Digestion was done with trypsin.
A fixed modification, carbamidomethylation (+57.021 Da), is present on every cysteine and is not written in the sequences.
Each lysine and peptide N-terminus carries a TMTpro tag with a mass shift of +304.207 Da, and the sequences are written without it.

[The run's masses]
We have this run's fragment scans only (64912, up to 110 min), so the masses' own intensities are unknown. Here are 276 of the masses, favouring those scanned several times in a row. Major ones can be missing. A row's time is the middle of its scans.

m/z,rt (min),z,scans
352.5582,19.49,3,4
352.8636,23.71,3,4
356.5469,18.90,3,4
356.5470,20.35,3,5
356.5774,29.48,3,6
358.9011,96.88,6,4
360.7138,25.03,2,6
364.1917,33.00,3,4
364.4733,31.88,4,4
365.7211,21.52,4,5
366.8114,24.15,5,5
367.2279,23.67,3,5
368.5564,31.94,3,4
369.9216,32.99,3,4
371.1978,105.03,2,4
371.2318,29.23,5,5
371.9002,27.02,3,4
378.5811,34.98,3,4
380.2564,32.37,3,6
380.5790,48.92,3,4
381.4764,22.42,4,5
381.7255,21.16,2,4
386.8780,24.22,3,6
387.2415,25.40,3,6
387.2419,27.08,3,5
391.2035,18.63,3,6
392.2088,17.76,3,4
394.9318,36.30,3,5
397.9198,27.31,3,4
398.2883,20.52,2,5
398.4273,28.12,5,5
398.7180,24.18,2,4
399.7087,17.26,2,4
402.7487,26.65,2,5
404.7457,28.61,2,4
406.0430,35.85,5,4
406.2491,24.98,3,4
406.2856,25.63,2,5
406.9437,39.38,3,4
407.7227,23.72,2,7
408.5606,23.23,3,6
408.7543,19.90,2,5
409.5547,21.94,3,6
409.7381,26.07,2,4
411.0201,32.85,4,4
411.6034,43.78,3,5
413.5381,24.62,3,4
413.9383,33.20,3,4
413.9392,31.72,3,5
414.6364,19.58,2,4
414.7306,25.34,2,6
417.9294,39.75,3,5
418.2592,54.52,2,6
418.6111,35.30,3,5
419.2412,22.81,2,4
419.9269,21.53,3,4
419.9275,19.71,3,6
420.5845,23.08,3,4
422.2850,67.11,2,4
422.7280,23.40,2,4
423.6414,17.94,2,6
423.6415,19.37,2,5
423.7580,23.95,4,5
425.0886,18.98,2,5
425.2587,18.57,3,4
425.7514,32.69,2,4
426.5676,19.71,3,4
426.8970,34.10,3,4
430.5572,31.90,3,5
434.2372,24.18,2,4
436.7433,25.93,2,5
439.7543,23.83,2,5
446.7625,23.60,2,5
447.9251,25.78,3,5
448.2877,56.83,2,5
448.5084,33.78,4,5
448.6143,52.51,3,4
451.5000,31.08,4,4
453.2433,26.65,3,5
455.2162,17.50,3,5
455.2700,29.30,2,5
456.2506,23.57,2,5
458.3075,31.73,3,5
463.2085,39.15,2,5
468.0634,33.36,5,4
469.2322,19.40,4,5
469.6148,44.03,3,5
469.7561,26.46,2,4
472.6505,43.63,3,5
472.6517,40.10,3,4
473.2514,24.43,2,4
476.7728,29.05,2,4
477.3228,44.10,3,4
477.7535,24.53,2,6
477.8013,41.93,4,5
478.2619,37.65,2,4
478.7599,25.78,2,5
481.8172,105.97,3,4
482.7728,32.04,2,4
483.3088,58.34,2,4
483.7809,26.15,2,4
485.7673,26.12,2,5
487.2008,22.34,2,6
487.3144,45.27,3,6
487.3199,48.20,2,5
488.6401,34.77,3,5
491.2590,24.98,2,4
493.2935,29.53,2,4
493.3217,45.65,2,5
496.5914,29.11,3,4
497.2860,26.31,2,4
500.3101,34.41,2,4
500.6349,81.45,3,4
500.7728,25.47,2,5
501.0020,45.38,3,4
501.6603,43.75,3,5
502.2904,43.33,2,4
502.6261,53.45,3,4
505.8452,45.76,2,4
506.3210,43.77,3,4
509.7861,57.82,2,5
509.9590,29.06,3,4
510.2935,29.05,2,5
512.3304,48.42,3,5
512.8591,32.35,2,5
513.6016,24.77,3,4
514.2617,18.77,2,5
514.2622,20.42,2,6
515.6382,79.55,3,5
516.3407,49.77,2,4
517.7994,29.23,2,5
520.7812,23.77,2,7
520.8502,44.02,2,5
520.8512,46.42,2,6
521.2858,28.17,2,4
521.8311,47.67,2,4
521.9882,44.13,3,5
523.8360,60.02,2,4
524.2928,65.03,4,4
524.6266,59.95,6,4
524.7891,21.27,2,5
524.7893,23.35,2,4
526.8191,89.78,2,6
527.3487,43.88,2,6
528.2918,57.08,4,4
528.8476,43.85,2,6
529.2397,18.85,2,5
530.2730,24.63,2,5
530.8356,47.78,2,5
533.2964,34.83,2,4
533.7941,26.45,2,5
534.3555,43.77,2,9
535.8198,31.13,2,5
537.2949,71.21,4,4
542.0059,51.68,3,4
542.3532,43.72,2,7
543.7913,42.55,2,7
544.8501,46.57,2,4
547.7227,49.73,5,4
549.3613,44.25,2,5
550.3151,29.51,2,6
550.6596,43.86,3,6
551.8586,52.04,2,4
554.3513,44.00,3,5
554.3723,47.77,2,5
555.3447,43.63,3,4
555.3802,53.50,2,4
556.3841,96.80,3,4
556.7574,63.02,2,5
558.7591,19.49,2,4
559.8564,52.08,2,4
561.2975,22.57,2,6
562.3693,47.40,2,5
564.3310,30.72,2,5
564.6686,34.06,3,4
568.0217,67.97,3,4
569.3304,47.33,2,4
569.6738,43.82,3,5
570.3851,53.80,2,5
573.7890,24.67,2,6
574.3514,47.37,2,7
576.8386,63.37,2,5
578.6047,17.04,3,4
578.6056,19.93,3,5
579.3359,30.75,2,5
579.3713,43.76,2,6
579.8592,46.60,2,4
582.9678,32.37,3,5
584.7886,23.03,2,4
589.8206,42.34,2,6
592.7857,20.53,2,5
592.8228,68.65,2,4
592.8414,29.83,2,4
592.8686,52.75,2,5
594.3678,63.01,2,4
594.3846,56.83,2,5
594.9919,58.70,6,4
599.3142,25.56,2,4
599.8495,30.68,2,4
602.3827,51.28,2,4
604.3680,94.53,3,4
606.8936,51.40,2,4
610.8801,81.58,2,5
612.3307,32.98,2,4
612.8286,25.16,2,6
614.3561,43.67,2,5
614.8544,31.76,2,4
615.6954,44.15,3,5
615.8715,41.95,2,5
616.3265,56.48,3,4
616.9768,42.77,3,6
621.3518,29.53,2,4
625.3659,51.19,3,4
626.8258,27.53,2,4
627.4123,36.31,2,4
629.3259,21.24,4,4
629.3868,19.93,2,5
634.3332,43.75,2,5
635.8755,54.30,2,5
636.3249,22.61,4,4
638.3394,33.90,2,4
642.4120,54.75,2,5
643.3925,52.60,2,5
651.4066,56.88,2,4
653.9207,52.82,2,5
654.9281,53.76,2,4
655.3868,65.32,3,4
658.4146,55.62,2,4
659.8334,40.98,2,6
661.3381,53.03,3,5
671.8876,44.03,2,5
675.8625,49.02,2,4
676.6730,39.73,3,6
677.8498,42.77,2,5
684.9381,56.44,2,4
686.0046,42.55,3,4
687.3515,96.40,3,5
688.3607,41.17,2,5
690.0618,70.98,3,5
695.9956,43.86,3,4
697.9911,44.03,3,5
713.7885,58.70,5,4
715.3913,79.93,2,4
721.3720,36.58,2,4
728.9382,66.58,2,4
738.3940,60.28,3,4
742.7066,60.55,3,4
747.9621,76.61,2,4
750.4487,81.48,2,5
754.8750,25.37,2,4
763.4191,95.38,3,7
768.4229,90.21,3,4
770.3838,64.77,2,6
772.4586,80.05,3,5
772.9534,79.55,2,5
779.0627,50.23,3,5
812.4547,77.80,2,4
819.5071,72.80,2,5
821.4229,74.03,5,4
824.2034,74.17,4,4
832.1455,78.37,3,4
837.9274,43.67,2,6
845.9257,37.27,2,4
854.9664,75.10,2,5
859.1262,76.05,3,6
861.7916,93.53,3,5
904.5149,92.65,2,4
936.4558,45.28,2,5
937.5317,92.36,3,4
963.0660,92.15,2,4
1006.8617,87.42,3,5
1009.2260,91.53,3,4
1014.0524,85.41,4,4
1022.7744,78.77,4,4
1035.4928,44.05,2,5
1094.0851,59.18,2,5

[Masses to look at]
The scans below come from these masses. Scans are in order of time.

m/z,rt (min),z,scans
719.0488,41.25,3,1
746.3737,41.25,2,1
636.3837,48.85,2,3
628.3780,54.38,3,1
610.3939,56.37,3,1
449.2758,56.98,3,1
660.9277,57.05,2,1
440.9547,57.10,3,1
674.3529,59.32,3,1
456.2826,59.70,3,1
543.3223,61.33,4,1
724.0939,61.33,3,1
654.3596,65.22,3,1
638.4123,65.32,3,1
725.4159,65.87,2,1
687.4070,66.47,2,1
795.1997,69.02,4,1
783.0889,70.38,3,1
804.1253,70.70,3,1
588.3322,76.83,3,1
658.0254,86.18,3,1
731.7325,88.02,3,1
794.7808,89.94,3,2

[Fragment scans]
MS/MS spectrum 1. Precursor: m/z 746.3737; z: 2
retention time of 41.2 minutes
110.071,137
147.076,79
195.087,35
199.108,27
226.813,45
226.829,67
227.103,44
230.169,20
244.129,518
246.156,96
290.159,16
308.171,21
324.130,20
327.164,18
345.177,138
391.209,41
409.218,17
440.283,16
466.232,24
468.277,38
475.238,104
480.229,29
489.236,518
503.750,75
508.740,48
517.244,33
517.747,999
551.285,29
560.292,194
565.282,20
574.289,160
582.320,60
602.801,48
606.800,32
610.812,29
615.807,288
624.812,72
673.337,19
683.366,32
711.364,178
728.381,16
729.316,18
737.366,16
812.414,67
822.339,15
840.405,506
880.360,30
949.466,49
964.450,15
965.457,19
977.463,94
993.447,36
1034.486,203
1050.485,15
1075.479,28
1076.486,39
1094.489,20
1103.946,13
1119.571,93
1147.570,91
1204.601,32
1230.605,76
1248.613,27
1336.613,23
Suggested sequence: YNEEHGITPQ
Est. probability: 99%
Other candidates: none
Marked peaks: 110.071 (imm H) | 147.076 (y_1) | 195.087 (internal-HG) | 199.108 (internal-TP) | 227.103 (y_2-NH3) | 244.129 (y_2) | 308.171 (internal-HGI) | 324.130 (internal-EHG) | 327.164 (y_3-H2O) | 345.177 (y_3) | 409.218 (internal-HGIT) | 440.283 (a_1) | 468.277 (b_1) | 480.229 (b_5-H2O++) | 489.236 (b_5++) | 508.740 (b_6-H2O++) | 517.747 (b_6++) | 565.282 (b_7-H2O++) | 574.289 (b_7++) | 582.320 (b_2) | 615.807 (b_8-H2O++) | 624.812 (b_8++) | 673.337 (b_9++) | 683.366 (a_3) | 711.364 (b_3) | 737.366 (precursor-H2O++) | 812.414 (a_4) | 840.405 (b_4) | 949.466 (a_5) | 977.463 (b_5) | 1034.486 (b_6) | 1119.571 (a_7) | 1147.570 (b_7) | 1230.605 (b_8-H2O) | 1248.613 (b_8)

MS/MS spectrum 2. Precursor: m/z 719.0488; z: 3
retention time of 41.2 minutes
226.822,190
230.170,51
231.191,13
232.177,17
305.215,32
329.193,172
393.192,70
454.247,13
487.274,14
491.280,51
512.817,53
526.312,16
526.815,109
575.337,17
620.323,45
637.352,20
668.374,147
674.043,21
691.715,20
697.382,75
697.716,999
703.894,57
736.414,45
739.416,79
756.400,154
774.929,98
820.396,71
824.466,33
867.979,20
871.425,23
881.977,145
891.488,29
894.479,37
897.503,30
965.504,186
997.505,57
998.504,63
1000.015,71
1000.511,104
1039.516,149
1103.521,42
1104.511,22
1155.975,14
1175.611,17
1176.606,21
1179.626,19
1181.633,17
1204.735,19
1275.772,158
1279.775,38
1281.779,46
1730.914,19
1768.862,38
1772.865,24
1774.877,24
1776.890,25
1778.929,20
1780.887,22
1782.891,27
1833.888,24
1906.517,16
Suggested sequence: GEEKPADAAAVDAM(ox)R
Est. probability: 99%
Other candidates: none
Marked peaks: 305.215 (whole tag) | 329.193 (y_3-CH4SO) | 393.192 (y_3) | 491.280 (b_2) | 526.815 (b_4++) | 575.337 (b_5++) | 620.323 (b_3) | 668.374 (b_7++) | 697.716 (precursor-CH4SO+++) | 703.894 (b_8++) | 739.416 (b_9++) | 756.400 (y_8-CH4SO) | 774.929 (b_10++) | 820.396 (y_8) | 824.466 (b_11++) | 871.425 (y_9-CH4SO) | 881.977 (b_12++) | 1039.516 (y_11-CH4SO) | 1103.521 (y_11) | 1776.890 (y_14-NH3)

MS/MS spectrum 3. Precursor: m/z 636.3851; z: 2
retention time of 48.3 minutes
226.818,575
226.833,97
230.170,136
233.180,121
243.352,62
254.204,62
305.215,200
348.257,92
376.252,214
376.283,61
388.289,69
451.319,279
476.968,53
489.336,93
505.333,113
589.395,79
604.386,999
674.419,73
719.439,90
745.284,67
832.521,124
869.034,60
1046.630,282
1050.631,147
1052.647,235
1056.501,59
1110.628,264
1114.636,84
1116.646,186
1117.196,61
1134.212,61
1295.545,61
Suggested sequence: none found

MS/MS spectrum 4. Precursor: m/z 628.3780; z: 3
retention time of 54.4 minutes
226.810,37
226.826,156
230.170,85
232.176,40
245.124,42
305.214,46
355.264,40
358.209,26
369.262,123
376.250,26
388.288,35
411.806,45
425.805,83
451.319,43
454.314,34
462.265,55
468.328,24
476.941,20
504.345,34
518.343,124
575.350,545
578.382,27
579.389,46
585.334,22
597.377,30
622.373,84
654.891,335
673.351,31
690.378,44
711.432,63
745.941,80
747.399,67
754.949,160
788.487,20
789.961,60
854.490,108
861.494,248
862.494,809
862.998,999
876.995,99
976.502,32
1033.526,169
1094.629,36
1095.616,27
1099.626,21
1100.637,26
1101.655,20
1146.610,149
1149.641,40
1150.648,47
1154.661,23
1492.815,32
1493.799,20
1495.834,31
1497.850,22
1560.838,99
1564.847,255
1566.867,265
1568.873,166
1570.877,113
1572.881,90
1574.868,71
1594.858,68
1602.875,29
Suggested sequence: KLGQTGDISLSR
Est. probability: 99%
Other candidates: none
Marked peaks: 245.124 (y_2-NH3) | 305.214 (whole tag) | 358.209 (y_3-NH3) | 369.262 (b_1++) | 425.805 (b_2++) | 454.314 (b_3++) | 462.265 (y_4) | 518.343 (b_4++) | 575.350 (y_5) | 597.377 (b_6++) | 622.373 (precursor-H2O+++) | 654.891 (b_7++) | 673.351 (y_6-NH3) | 690.378 (y_6) | 711.432 (b_8++) | 745.941 (b_9-H2O++) | 747.399 (y_7) | 754.949 (b_9++) | 976.502 (y_9) | 1033.526 (y_10) | 1146.610 (y_11)

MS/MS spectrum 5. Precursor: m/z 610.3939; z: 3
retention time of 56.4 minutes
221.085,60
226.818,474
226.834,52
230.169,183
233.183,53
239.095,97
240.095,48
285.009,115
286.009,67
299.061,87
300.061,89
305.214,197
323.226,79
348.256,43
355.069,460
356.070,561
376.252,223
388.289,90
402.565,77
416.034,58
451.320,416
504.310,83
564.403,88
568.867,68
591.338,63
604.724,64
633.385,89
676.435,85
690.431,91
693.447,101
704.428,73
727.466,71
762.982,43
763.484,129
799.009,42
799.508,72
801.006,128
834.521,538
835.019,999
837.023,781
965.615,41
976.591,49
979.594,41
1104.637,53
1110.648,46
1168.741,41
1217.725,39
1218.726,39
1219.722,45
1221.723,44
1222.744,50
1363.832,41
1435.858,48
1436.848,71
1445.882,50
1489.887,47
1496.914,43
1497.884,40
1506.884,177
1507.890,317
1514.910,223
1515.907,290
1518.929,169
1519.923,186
Suggested sequence: AQSLKEIK
Est. probability: 90%
Other candidates: none
Marked peaks: 305.214 (whole tag) | 348.256 (a_1) | 376.252 (b_1) | 451.320 (y_1) | 504.310 (b_2) | 564.403 (y_2) | 568.867 (b_5++) | 591.338 (b_3) | 604.724 (precursor-NH3+++) | 633.385 (b_6++) | 676.435 (a_4) | 693.447 (y_3) | 704.428 (b_4) | 727.466 (y_7++)

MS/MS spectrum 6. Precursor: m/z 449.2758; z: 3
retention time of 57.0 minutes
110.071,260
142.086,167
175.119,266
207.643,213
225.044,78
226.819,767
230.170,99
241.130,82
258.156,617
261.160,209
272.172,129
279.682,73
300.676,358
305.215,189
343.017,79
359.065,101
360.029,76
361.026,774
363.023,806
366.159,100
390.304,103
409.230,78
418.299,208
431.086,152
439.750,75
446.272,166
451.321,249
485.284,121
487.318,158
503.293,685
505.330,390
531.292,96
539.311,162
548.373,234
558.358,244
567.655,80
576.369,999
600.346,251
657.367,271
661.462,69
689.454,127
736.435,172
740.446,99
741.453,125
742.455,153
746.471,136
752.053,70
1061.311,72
Suggested sequence: LSALGPGGLTR
Est. probability: 50%
Other candidates: ISALGPGGLTR (prob. 50%)
The I/L forms fit the peaks equally well.
Marked peaks (first sequence): 175.119 (y_1) | 258.156 (y_2-H2O) | 300.676 (y_6++) | 305.215 (whole tag) | 390.304 (a_1) | 418.299 (b_1) | 446.272 (y_4) | 485.284 (y_5-H2O) | 487.318 (b_2-H2O) | 503.293 (y_5) | 505.330 (b_2) | 548.373 (a_3) | 558.358 (b_3-H2O) | 576.369 (b_3) | 600.346 (y_6) | 657.367 (y_7) | 689.454 (b_4) | 746.471 (b_5)

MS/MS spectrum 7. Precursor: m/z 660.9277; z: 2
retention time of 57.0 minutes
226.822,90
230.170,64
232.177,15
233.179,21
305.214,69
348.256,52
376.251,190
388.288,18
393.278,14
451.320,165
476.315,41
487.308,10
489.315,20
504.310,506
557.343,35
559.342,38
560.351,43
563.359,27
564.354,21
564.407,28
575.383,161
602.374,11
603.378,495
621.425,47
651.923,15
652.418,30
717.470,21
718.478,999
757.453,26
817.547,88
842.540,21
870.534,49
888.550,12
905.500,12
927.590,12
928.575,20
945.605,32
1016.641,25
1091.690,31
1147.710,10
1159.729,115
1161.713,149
Suggested sequence: AQVPGLK
Est. probability: 99%
Other candidates: none
Marked peaks: 305.214 (whole tag) | 348.256 (a_1) | 376.251 (b_1) | 451.320 (y_1) | 476.315 (a_2) | 504.310 (b_2) | 564.407 (y_2) | 575.383 (a_3) | 603.378 (b_3) | 621.425 (y_3) | 651.923 (precursor-H2O++) | 652.418 (precursor-NH3++) | 718.478 (y_4) | 757.453 (b_5) | 817.547 (y_5) | 842.540 (a_6) | 870.534 (b_6) | 928.575 (y_6-NH3) | 945.605 (y_6)

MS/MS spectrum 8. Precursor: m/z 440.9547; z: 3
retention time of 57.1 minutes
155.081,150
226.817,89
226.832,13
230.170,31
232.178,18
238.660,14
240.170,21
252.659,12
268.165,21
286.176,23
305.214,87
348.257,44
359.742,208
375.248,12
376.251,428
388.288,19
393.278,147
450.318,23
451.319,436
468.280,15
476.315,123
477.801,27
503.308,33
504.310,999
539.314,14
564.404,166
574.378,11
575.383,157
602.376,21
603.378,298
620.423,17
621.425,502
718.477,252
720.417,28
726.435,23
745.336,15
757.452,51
Same neutral mass as scan 7, at another charge and at about the same time. Shared peaks include scan 7's b_1, b_2, b_3, b_5, y_1, y_2, y_3 and y_4.
Suggested sequence: AQVPGLK
Est. probability: 99%
Other candidates: none
Marked peaks: 155.081 (internal-PG) | 268.165 (internal-PGL) | 305.214 (whole tag) | 348.257 (a_1) | 359.742 (y_4++) | 376.251 (b_1) | 451.319 (y_1) | 476.315 (a_2) | 504.310 (b_2) | 564.404 (y_2) | 575.383 (a_3) | 603.378 (b_3) | 621.425 (y_3) | 718.477 (y_4) | 757.452 (b_5)

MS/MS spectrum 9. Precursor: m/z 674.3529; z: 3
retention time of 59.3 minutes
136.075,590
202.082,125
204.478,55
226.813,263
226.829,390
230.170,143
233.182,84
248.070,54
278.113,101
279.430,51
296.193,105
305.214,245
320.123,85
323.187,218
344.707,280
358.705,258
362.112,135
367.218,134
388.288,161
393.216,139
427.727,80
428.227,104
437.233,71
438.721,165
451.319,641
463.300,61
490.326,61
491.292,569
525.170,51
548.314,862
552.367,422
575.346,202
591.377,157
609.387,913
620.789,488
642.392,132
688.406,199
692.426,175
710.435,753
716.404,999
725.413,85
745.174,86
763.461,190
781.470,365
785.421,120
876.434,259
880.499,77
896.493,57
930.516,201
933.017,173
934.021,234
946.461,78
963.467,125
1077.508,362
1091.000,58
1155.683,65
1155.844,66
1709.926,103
Suggested sequence: WGPACSNYATGTK
Est. probability: 99%
Other candidates: none
Marked peaks: 136.075 (imm Y) | 202.082 (internal-SN) | 248.070 (internal-CS) | 278.113 (internal-NY) | 296.193 (y_3-H2O++) | 305.214 (whole tag) | 362.112 (internal-CSN) | 451.319 (y_1) | 463.300 (a_1) | 491.292 (b_1) | 548.314 (b_2) | 552.367 (y_2) | 591.377 (y_3-H2O) | 609.387 (y_3) | 688.406 (a_4) | 692.426 (y_4-H2O) | 710.435 (y_4) | 716.404 (b_4) | 763.461 (y_5-H2O) | 781.470 (y_5) | 876.434 (b_5) | 963.467 (b_6) | 1077.508 (b_7)

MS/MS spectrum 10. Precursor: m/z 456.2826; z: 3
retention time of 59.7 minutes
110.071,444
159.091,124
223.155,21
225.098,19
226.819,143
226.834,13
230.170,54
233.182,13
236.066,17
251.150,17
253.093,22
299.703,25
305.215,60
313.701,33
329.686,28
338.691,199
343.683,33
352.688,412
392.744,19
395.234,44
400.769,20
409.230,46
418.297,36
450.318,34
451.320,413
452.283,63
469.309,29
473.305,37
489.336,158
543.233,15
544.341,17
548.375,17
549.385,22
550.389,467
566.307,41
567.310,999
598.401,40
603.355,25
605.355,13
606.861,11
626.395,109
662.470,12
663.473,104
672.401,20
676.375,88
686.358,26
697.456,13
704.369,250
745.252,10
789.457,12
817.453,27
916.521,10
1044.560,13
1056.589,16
Suggested sequence: MPNGLVK
Est. probability: 35%
Other candidates: none
Marked peaks: 305.215 (whole tag) | 451.320 (y_1) | 550.389 (y_2) | 663.473 (y_3) | 676.375 (a_4) | 686.358 (b_4-H2O) | 704.369 (b_4) | 789.457 (a_5) | 817.453 (b_5) | 916.521 (b_6)

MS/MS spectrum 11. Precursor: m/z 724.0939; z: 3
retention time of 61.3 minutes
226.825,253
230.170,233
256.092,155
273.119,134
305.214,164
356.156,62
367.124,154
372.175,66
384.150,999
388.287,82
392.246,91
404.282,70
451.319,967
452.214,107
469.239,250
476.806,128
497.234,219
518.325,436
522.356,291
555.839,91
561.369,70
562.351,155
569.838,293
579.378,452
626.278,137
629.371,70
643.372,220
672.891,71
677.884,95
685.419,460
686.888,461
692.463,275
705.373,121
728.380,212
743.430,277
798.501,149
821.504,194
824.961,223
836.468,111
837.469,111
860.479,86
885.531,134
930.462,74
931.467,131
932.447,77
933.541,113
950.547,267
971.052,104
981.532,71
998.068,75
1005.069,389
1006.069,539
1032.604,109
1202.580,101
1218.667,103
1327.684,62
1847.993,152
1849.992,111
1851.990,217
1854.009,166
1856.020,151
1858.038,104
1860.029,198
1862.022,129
Suggested sequence: SQKGEFSIYAK
Est. probability: 99%
Other candidates: none
Marked peaks: 305.214 (whole tag) | 392.246 (b_1) | 451.319 (y_1) | 476.806 (b_3++) | 522.356 (y_2) | 569.838 (b_5++) | 643.372 (b_6++) | 677.884 (b_7-H2O++) | 685.419 (y_3) | 686.888 (b_7++) | 743.430 (b_8++) | 798.501 (y_4) | 824.961 (b_9++) | 860.479 (b_10++) | 885.531 (y_5) | 1032.604 (y_6) | 1218.667 (y_8)

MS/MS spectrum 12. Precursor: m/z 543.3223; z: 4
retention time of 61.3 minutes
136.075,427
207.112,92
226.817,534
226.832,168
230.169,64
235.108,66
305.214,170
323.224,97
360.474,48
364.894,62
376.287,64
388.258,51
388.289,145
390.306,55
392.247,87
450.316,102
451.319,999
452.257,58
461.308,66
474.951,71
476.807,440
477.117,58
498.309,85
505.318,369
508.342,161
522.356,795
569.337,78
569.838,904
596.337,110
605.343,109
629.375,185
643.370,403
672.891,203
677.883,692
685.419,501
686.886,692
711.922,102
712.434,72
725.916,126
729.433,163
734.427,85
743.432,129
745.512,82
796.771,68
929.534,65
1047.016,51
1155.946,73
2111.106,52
Same neutral mass as scan 11, in a different charge state and at about the same time. The peaks in common include that scan's b_3++, b_5++, b_6++, b_7++, b_8++, y_1, y_2 and y_3.
Suggested sequence: SQKGEFSIYAK
Est. probability: 99%
Other candidates: none
Marked peaks: 136.075 (imm Y) | 207.112 (internal-FS-CO) | 235.108 (internal-FS) | 305.214 (whole tag) | 392.247 (b_1) | 451.319 (y_1) | 476.807 (b_3++) | 505.318 (b_4++) | 522.356 (y_2) | 569.838 (b_5++) | 643.370 (b_6++) | 677.883 (b_7-H2O++) | 685.419 (y_3) | 686.886 (b_7++) | 734.427 (b_8-H2O++) | 743.432 (b_8++)

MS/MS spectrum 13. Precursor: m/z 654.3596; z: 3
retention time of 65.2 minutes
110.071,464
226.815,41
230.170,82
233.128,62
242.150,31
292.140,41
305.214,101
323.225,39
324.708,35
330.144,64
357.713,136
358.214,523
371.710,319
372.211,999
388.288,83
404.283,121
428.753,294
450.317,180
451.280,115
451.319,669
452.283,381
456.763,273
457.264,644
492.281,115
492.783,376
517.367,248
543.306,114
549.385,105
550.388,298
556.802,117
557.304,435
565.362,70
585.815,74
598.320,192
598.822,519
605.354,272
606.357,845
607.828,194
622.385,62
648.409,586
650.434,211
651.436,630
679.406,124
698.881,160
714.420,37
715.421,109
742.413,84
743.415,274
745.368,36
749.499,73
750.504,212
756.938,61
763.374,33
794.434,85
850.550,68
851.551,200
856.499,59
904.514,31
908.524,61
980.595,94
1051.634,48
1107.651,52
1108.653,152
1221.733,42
Suggested sequence: VIMPYSTADGGNK
Est. probability: 99%
Other candidates: none
Marked peaks: 305.214 (whole tag) | 404.283 (b_1) | 451.319 (y_1) | 517.367 (b_2) | 565.362 (y_2) | 605.354 (y_3-NH3) | 622.385 (y_3) | 648.409 (b_3) | 679.406 (y_4) | 794.434 (y_5) | 908.524 (b_5)

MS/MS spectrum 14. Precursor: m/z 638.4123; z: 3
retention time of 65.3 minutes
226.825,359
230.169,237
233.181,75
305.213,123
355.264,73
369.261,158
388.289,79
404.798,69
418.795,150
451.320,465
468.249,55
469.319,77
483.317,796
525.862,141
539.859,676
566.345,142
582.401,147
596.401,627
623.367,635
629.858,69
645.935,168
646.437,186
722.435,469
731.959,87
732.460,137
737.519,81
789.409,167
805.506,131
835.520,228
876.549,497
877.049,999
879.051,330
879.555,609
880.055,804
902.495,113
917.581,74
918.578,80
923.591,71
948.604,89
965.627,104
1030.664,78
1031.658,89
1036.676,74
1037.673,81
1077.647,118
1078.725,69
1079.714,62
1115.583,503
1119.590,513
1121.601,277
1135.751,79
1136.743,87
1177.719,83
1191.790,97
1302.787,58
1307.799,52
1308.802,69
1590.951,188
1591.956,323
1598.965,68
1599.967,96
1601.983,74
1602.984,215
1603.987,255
Suggested sequence: KVEIIVGDK
Est. probability: 99%
Other candidates: none
Marked peaks: 305.213 (whole tag) | 369.261 (b_1++) | 418.795 (b_2++) | 451.320 (y_1) | 483.317 (b_3++) | 539.859 (b_4++) | 566.345 (y_2) | 596.401 (b_5++) | 623.367 (y_3) | 645.935 (b_6++) | 646.437 (b_6++ M+1) | 722.435 (y_4) | 731.959 (b_8++) | 732.460 (b_8++ M+1) | 737.519 (b_1) | 835.520 (y_5) | 948.604 (y_6) | 965.627 (b_3) | 1077.647 (y_7) | 1191.790 (b_5)

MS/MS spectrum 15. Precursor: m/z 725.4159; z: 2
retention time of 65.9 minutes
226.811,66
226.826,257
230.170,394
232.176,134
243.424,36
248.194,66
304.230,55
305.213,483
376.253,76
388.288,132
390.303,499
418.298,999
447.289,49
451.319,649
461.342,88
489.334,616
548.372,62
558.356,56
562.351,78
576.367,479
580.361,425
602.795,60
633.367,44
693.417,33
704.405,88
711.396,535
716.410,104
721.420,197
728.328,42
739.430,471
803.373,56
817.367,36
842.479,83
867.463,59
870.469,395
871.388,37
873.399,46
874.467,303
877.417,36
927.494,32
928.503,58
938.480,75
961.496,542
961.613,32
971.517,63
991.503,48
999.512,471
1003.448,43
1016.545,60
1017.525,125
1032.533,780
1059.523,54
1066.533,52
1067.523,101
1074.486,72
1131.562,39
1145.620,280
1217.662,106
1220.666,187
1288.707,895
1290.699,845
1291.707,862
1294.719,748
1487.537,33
Suggested sequence: LASYMEK
Est. probability: 99%
Other candidates: none
Marked peaks: 305.213 (whole tag) | 390.303 (a_1) | 418.298 (b_1) | 451.319 (y_1) | 461.342 (a_2) | 489.334 (b_2) | 548.372 (a_3) | 558.356 (b_3-H2O) | 562.351 (y_2-H2O) | 576.367 (b_3) | 580.361 (y_2) | 711.396 (y_3) | 716.410 (precursor-H2O++) | 721.420 (b_4-H2O) | 739.430 (b_4) | 842.479 (a_5) | 870.469 (b_5) | 874.467 (y_4) | 961.496 (y_5) | 971.517 (a_6) | 999.512 (b_6) | 1032.533 (y_6)
Probably mixed in: AAWAYYNMR [z=2] - 447.289 (b_2) | 633.367 (b_3) | 704.405 (b_4) | 817.367 (y_6) | 867.463 (b_5) | 1003.448 (y_7) | 1074.486 (y_8)

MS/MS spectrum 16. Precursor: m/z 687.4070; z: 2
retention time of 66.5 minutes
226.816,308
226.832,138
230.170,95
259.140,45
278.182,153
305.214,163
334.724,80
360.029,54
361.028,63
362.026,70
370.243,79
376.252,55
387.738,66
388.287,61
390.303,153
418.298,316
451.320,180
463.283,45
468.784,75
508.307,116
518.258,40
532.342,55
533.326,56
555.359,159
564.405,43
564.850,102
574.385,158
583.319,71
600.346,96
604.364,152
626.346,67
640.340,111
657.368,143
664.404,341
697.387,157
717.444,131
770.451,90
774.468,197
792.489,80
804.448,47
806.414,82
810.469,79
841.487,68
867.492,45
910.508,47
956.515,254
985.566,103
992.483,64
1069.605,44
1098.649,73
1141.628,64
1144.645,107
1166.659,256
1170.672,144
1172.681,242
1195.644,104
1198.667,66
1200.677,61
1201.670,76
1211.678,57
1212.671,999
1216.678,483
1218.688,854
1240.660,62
Suggested sequence: LS(fo)ALGPGGLTR
Est. probability: 45%
Other candidates: IS(fo)ALGPGGLTR (prob. 45%)
The I/L forms fit the peaks equally well.
Marked peaks (first sequence): 259.140 (y_2-NH3) | 305.214 (whole tag) | 390.303 (a_1) | 418.298 (b_1) | 533.326 (b_2) | 583.319 (y_6-NH3) | 600.346 (y_6) | 604.364 (b_3) | 640.340 (y_7-NH3) | 657.368 (y_7) | 717.444 (b_4) | 770.451 (y_8) | 774.468 (b_5) | 841.487 (y_9) | 956.515 (y_10) | 985.566 (b_8) | 1098.649 (b_9)

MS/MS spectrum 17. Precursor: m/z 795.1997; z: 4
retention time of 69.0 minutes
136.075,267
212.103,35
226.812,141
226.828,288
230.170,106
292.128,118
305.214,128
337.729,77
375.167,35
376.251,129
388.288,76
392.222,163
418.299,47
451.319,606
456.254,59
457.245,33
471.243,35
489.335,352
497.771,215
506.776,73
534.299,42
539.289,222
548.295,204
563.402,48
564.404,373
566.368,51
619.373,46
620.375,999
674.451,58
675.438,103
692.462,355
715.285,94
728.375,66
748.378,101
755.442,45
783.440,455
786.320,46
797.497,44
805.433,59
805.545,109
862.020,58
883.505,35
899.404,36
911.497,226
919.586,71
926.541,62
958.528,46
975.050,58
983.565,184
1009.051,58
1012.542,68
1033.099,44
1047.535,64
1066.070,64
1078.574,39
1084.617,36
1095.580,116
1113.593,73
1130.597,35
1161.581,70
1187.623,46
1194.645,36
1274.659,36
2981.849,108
Suggested sequence: ALMYQTTVNEEKNQNIQLK
Est. probability: 99%
Other candidates: none
Marked peaks: 136.075 (imm Y) | 292.128 (internal-YQ) | 305.214 (whole tag) | 376.251 (b_1) | 451.319 (y_1) | 489.335 (b_2) | 564.404 (y_2) | 620.375 (b_3) | 674.451 (y_3-H2O) | 675.438 (y_3-NH3) | 692.462 (y_3) | 755.442 (a_4) | 783.440 (b_4) | 797.497 (y_8++) | 805.433 (internal-NEEK) | 805.545 (y_4) | 862.020 (y_9++) | 883.505 (a_5) | 911.497 (b_5) | 919.586 (y_5) | 926.541 (y_10++) | 975.050 (y_11-NH3++) | 983.565 (y_11++) | 1009.051 (b_12++) | 1012.542 (b_6) | 1033.099 (y_12++) | 1066.070 (b_13++) | 1095.580 (b_7-H2O) | 1113.593 (b_7) | 1194.645 (b_8-H2O)

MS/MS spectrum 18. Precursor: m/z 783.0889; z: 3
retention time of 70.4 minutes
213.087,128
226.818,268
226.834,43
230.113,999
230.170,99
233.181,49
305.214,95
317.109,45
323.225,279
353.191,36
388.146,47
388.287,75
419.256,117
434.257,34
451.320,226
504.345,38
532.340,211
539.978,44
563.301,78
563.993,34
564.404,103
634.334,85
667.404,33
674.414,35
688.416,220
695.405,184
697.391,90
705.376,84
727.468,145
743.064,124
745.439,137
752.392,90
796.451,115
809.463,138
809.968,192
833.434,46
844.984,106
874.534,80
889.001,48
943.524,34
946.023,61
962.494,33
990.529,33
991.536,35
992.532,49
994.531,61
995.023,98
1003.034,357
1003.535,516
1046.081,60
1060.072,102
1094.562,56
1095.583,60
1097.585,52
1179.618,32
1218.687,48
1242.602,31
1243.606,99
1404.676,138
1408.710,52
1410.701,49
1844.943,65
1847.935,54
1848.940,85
Suggested sequence: NLYTFKNQASNDLPN
Est. probability: 99%
Other candidates: none
Marked peaks: 213.087 (y_2-NH3) | 230.113 (y_2) | 305.214 (whole tag) | 317.109 (internal-SND) | 388.146 (internal-ASND) | 419.256 (b_1) | 504.345 (a_2) | 532.340 (b_2) | 667.404 (a_3) | 688.416 (b_6++) | 695.405 (b_3) | 745.439 (b_7++) | 796.451 (b_4) | 809.463 (b_8++) | 809.968 (b_8++ M+1) | 844.984 (b_9++) | 943.524 (b_5) | 1003.034 (b_12++) | 1003.535 (b_12++ M+1)

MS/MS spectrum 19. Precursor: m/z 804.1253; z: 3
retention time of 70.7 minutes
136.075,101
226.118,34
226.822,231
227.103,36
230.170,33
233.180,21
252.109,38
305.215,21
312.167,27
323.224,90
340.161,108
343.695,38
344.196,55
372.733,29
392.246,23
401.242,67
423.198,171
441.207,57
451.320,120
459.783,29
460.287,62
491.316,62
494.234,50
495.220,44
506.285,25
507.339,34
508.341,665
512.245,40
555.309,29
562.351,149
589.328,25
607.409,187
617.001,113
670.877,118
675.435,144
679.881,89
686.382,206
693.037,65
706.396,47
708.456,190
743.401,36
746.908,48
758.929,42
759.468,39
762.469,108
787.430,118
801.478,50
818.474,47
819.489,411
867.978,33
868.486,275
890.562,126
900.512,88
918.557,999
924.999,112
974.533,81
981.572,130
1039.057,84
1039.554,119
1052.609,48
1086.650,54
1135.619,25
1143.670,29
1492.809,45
Suggested sequence: SVALSGVPAGNTALCTVGK
Est. probability: 99%
Other candidates: none
Marked peaks: 226.118 (internal-PAG) | 305.215 (whole tag) | 340.161 (internal-PAGN) | 392.246 (b_1) | 441.207 (internal-PAGNT) | 451.320 (y_1) | 491.316 (b_2) | 508.341 (y_2) | 512.245 (internal-PAGNTA) | 562.351 (b_3) | 607.409 (y_3) | 675.435 (b_4) | 708.456 (y_4) | 746.908 (y_12++) | 762.469 (b_5) | 801.478 (b_6-H2O) | 819.489 (b_6) | 868.486 (y_5) | 890.562 (a_7) | 918.557 (b_7) | 981.572 (y_6) | 1052.609 (y_7) | 1086.650 (b_9) | 1143.670 (b_10) | 1492.809 (y_12)

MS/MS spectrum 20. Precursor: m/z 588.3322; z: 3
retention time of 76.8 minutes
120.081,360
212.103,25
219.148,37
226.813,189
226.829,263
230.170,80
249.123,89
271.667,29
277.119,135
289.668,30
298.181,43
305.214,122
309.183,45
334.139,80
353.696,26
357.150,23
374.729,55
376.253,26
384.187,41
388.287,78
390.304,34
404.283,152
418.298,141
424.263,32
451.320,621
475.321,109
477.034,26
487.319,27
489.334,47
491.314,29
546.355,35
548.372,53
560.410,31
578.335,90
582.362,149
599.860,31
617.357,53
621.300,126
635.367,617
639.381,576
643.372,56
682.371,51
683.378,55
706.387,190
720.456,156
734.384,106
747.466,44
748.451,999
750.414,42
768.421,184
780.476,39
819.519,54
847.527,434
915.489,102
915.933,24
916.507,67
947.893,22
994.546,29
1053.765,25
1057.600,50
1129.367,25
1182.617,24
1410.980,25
Suggested sequence: ICQPILLGYPER
Est. probability: 90%
Other candidates: none
Marked peaks: 305.214 (whole tag) | 384.187 (y_3-NH3) | 390.304 (a_1) | 418.298 (b_1) | 578.335 (b_2) | 621.300 (y_5) | 706.387 (b_3) | 734.384 (y_6) | 1057.600 (y_9)

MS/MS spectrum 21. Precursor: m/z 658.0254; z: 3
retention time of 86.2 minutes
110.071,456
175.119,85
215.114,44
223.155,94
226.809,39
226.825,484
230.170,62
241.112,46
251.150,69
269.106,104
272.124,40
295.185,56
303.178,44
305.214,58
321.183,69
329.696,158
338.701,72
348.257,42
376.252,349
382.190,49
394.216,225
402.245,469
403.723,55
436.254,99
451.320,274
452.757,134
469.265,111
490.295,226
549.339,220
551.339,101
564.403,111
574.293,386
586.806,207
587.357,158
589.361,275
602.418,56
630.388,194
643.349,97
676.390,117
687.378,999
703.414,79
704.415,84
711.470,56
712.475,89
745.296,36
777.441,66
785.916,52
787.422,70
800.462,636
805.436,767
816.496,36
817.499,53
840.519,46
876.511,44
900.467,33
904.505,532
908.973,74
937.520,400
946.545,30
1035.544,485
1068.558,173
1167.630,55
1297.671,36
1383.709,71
Suggested sequence: ANVSQ(deam)VMHIIGDVAGR
Est. probability: 99%
Other candidates: none
Marked peaks: 110.071 (imm H) | 175.119 (y_1) | 215.114 (y_2-NH3) | 223.155 (internal-HI-CO) | 241.112 (internal-MH-CO) | 251.150 (internal-HI) | 269.106 (internal-MH) | 272.124 (internal-GDV) | 303.178 (y_3) | 305.214 (whole tag) | 348.257 (a_1) | 376.252 (b_1) | 382.190 (internal-MHI) | 402.245 (y_4) | 469.265 (y_9++) | 490.295 (b_2) | 574.293 (y_6) | 586.806 (b_8++) | 589.361 (b_3) | 643.349 (b_9++) | 676.390 (b_4) | 687.378 (y_7) | 777.441 (a_5) | 785.916 (b_12++) | 787.422 (b_5-H2O) | 800.462 (y_8) | 805.436 (b_5) | 876.511 (a_6) | 904.505 (b_6) | 937.520 (y_9) | 1035.544 (b_7) | 1068.558 (y_10) | 1167.630 (y_11) | 1383.709 (y_13)

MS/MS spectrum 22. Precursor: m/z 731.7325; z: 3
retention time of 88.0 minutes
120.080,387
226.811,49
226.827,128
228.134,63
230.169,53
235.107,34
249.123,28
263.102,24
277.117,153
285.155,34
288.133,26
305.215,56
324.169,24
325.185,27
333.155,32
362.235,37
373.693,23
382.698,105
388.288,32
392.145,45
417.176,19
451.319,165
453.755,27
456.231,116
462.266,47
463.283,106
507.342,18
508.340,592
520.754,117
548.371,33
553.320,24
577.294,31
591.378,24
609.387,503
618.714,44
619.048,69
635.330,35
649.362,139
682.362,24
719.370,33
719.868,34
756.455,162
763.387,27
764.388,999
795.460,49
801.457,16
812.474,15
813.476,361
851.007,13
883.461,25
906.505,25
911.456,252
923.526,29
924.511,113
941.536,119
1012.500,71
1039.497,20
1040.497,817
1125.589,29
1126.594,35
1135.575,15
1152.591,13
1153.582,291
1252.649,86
Suggested sequence: GTWDFELVQGFTGK
Est. probability: 99%
Other candidates: none
Marked peaks: 120.080 (imm F) | 228.134 (internal-VQ) | 235.107 (internal-DF-CO) | 249.123 (internal-FT) | 263.102 (internal-DF) | 277.117 (internal-FE) | 285.155 (internal-VQG) | 288.133 (internal-TW) | 305.215 (whole tag) | 333.155 (internal-QGF) | 362.235 (b_1) | 392.145 (internal-DFE) | 451.319 (y_1) | 462.266 (y_6-H2O++) | 463.283 (b_2) | 508.340 (y_2) | 591.378 (y_3-H2O) | 609.387 (y_3) | 649.362 (b_3) | 756.455 (y_4) | 764.388 (b_4) | 795.460 (y_5-H2O) | 813.476 (y_5) | 883.461 (a_5) | 911.456 (b_5) | 923.526 (y_6-H2O) | 924.511 (y_6-NH3) | 941.536 (y_6) | 1012.500 (a_6) | 1040.497 (b_6) | 1125.589 (a_7) | 1126.594 (a_7 M+1) | 1135.575 (b_7-H2O) | 1153.582 (b_7) | 1252.649 (b_8)

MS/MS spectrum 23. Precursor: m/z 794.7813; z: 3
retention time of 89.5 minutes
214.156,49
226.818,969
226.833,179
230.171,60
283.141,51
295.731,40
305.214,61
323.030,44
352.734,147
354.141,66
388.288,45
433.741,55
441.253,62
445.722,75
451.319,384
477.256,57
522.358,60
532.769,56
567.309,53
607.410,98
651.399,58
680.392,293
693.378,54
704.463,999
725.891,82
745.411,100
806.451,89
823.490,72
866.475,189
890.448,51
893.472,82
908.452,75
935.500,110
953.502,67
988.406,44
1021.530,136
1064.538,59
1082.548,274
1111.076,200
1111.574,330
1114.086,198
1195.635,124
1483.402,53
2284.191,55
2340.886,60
Suggested sequence: DFLWSELQQNIPGVK
Est. probability: 99%
Other candidates: none
Marked peaks: 305.214 (whole tag) | 352.734 (y_4++) | 451.319 (y_1) | 567.309 (b_2) | 607.410 (y_3) | 680.392 (b_3) | 704.463 (y_4) | 866.475 (b_4) | 935.500 (b_5-H2O) | 953.502 (b_5) | 1064.538 (b_6-H2O) | 1082.548 (b_6) | 1195.635 (b_7)

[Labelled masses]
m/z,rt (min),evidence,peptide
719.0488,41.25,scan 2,GEEKPADAAAVDAM(ox)R
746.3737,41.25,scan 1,YNEEHGITPQ
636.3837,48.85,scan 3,unlabelled
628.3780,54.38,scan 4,KLGQTGDISLSR
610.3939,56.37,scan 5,AQSLKEIK
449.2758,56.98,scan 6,LSALGPGGLTR (I or L uncertain)
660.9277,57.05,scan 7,AQVPGLK
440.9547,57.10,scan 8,AQVPGLK
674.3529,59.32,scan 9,WGPACSNYATGTK
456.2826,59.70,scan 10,MPNGLVK (only a guess)
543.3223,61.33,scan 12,SQKGEFSIYAK
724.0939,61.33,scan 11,SQKGEFSIYAK
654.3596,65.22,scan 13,VIMPYSTADGGNK
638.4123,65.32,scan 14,KVEIIVGDK
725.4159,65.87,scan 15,LASYMEK
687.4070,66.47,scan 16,LS(fo)ALGPGGLTR (I or L uncertain)
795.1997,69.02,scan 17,ALMYQTTVNEEKNQNIQLK
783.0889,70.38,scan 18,NLYTFKNQASNDLPN
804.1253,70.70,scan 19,SVALSGVPAGNTALCTVGK
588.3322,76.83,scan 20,ICQPILLGYPER
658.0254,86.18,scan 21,ANVSQ(deam)VMHIIGDVAGR
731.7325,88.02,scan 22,GTWDFELVQGFTGK
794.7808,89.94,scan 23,DFLWSELQQNIPGVK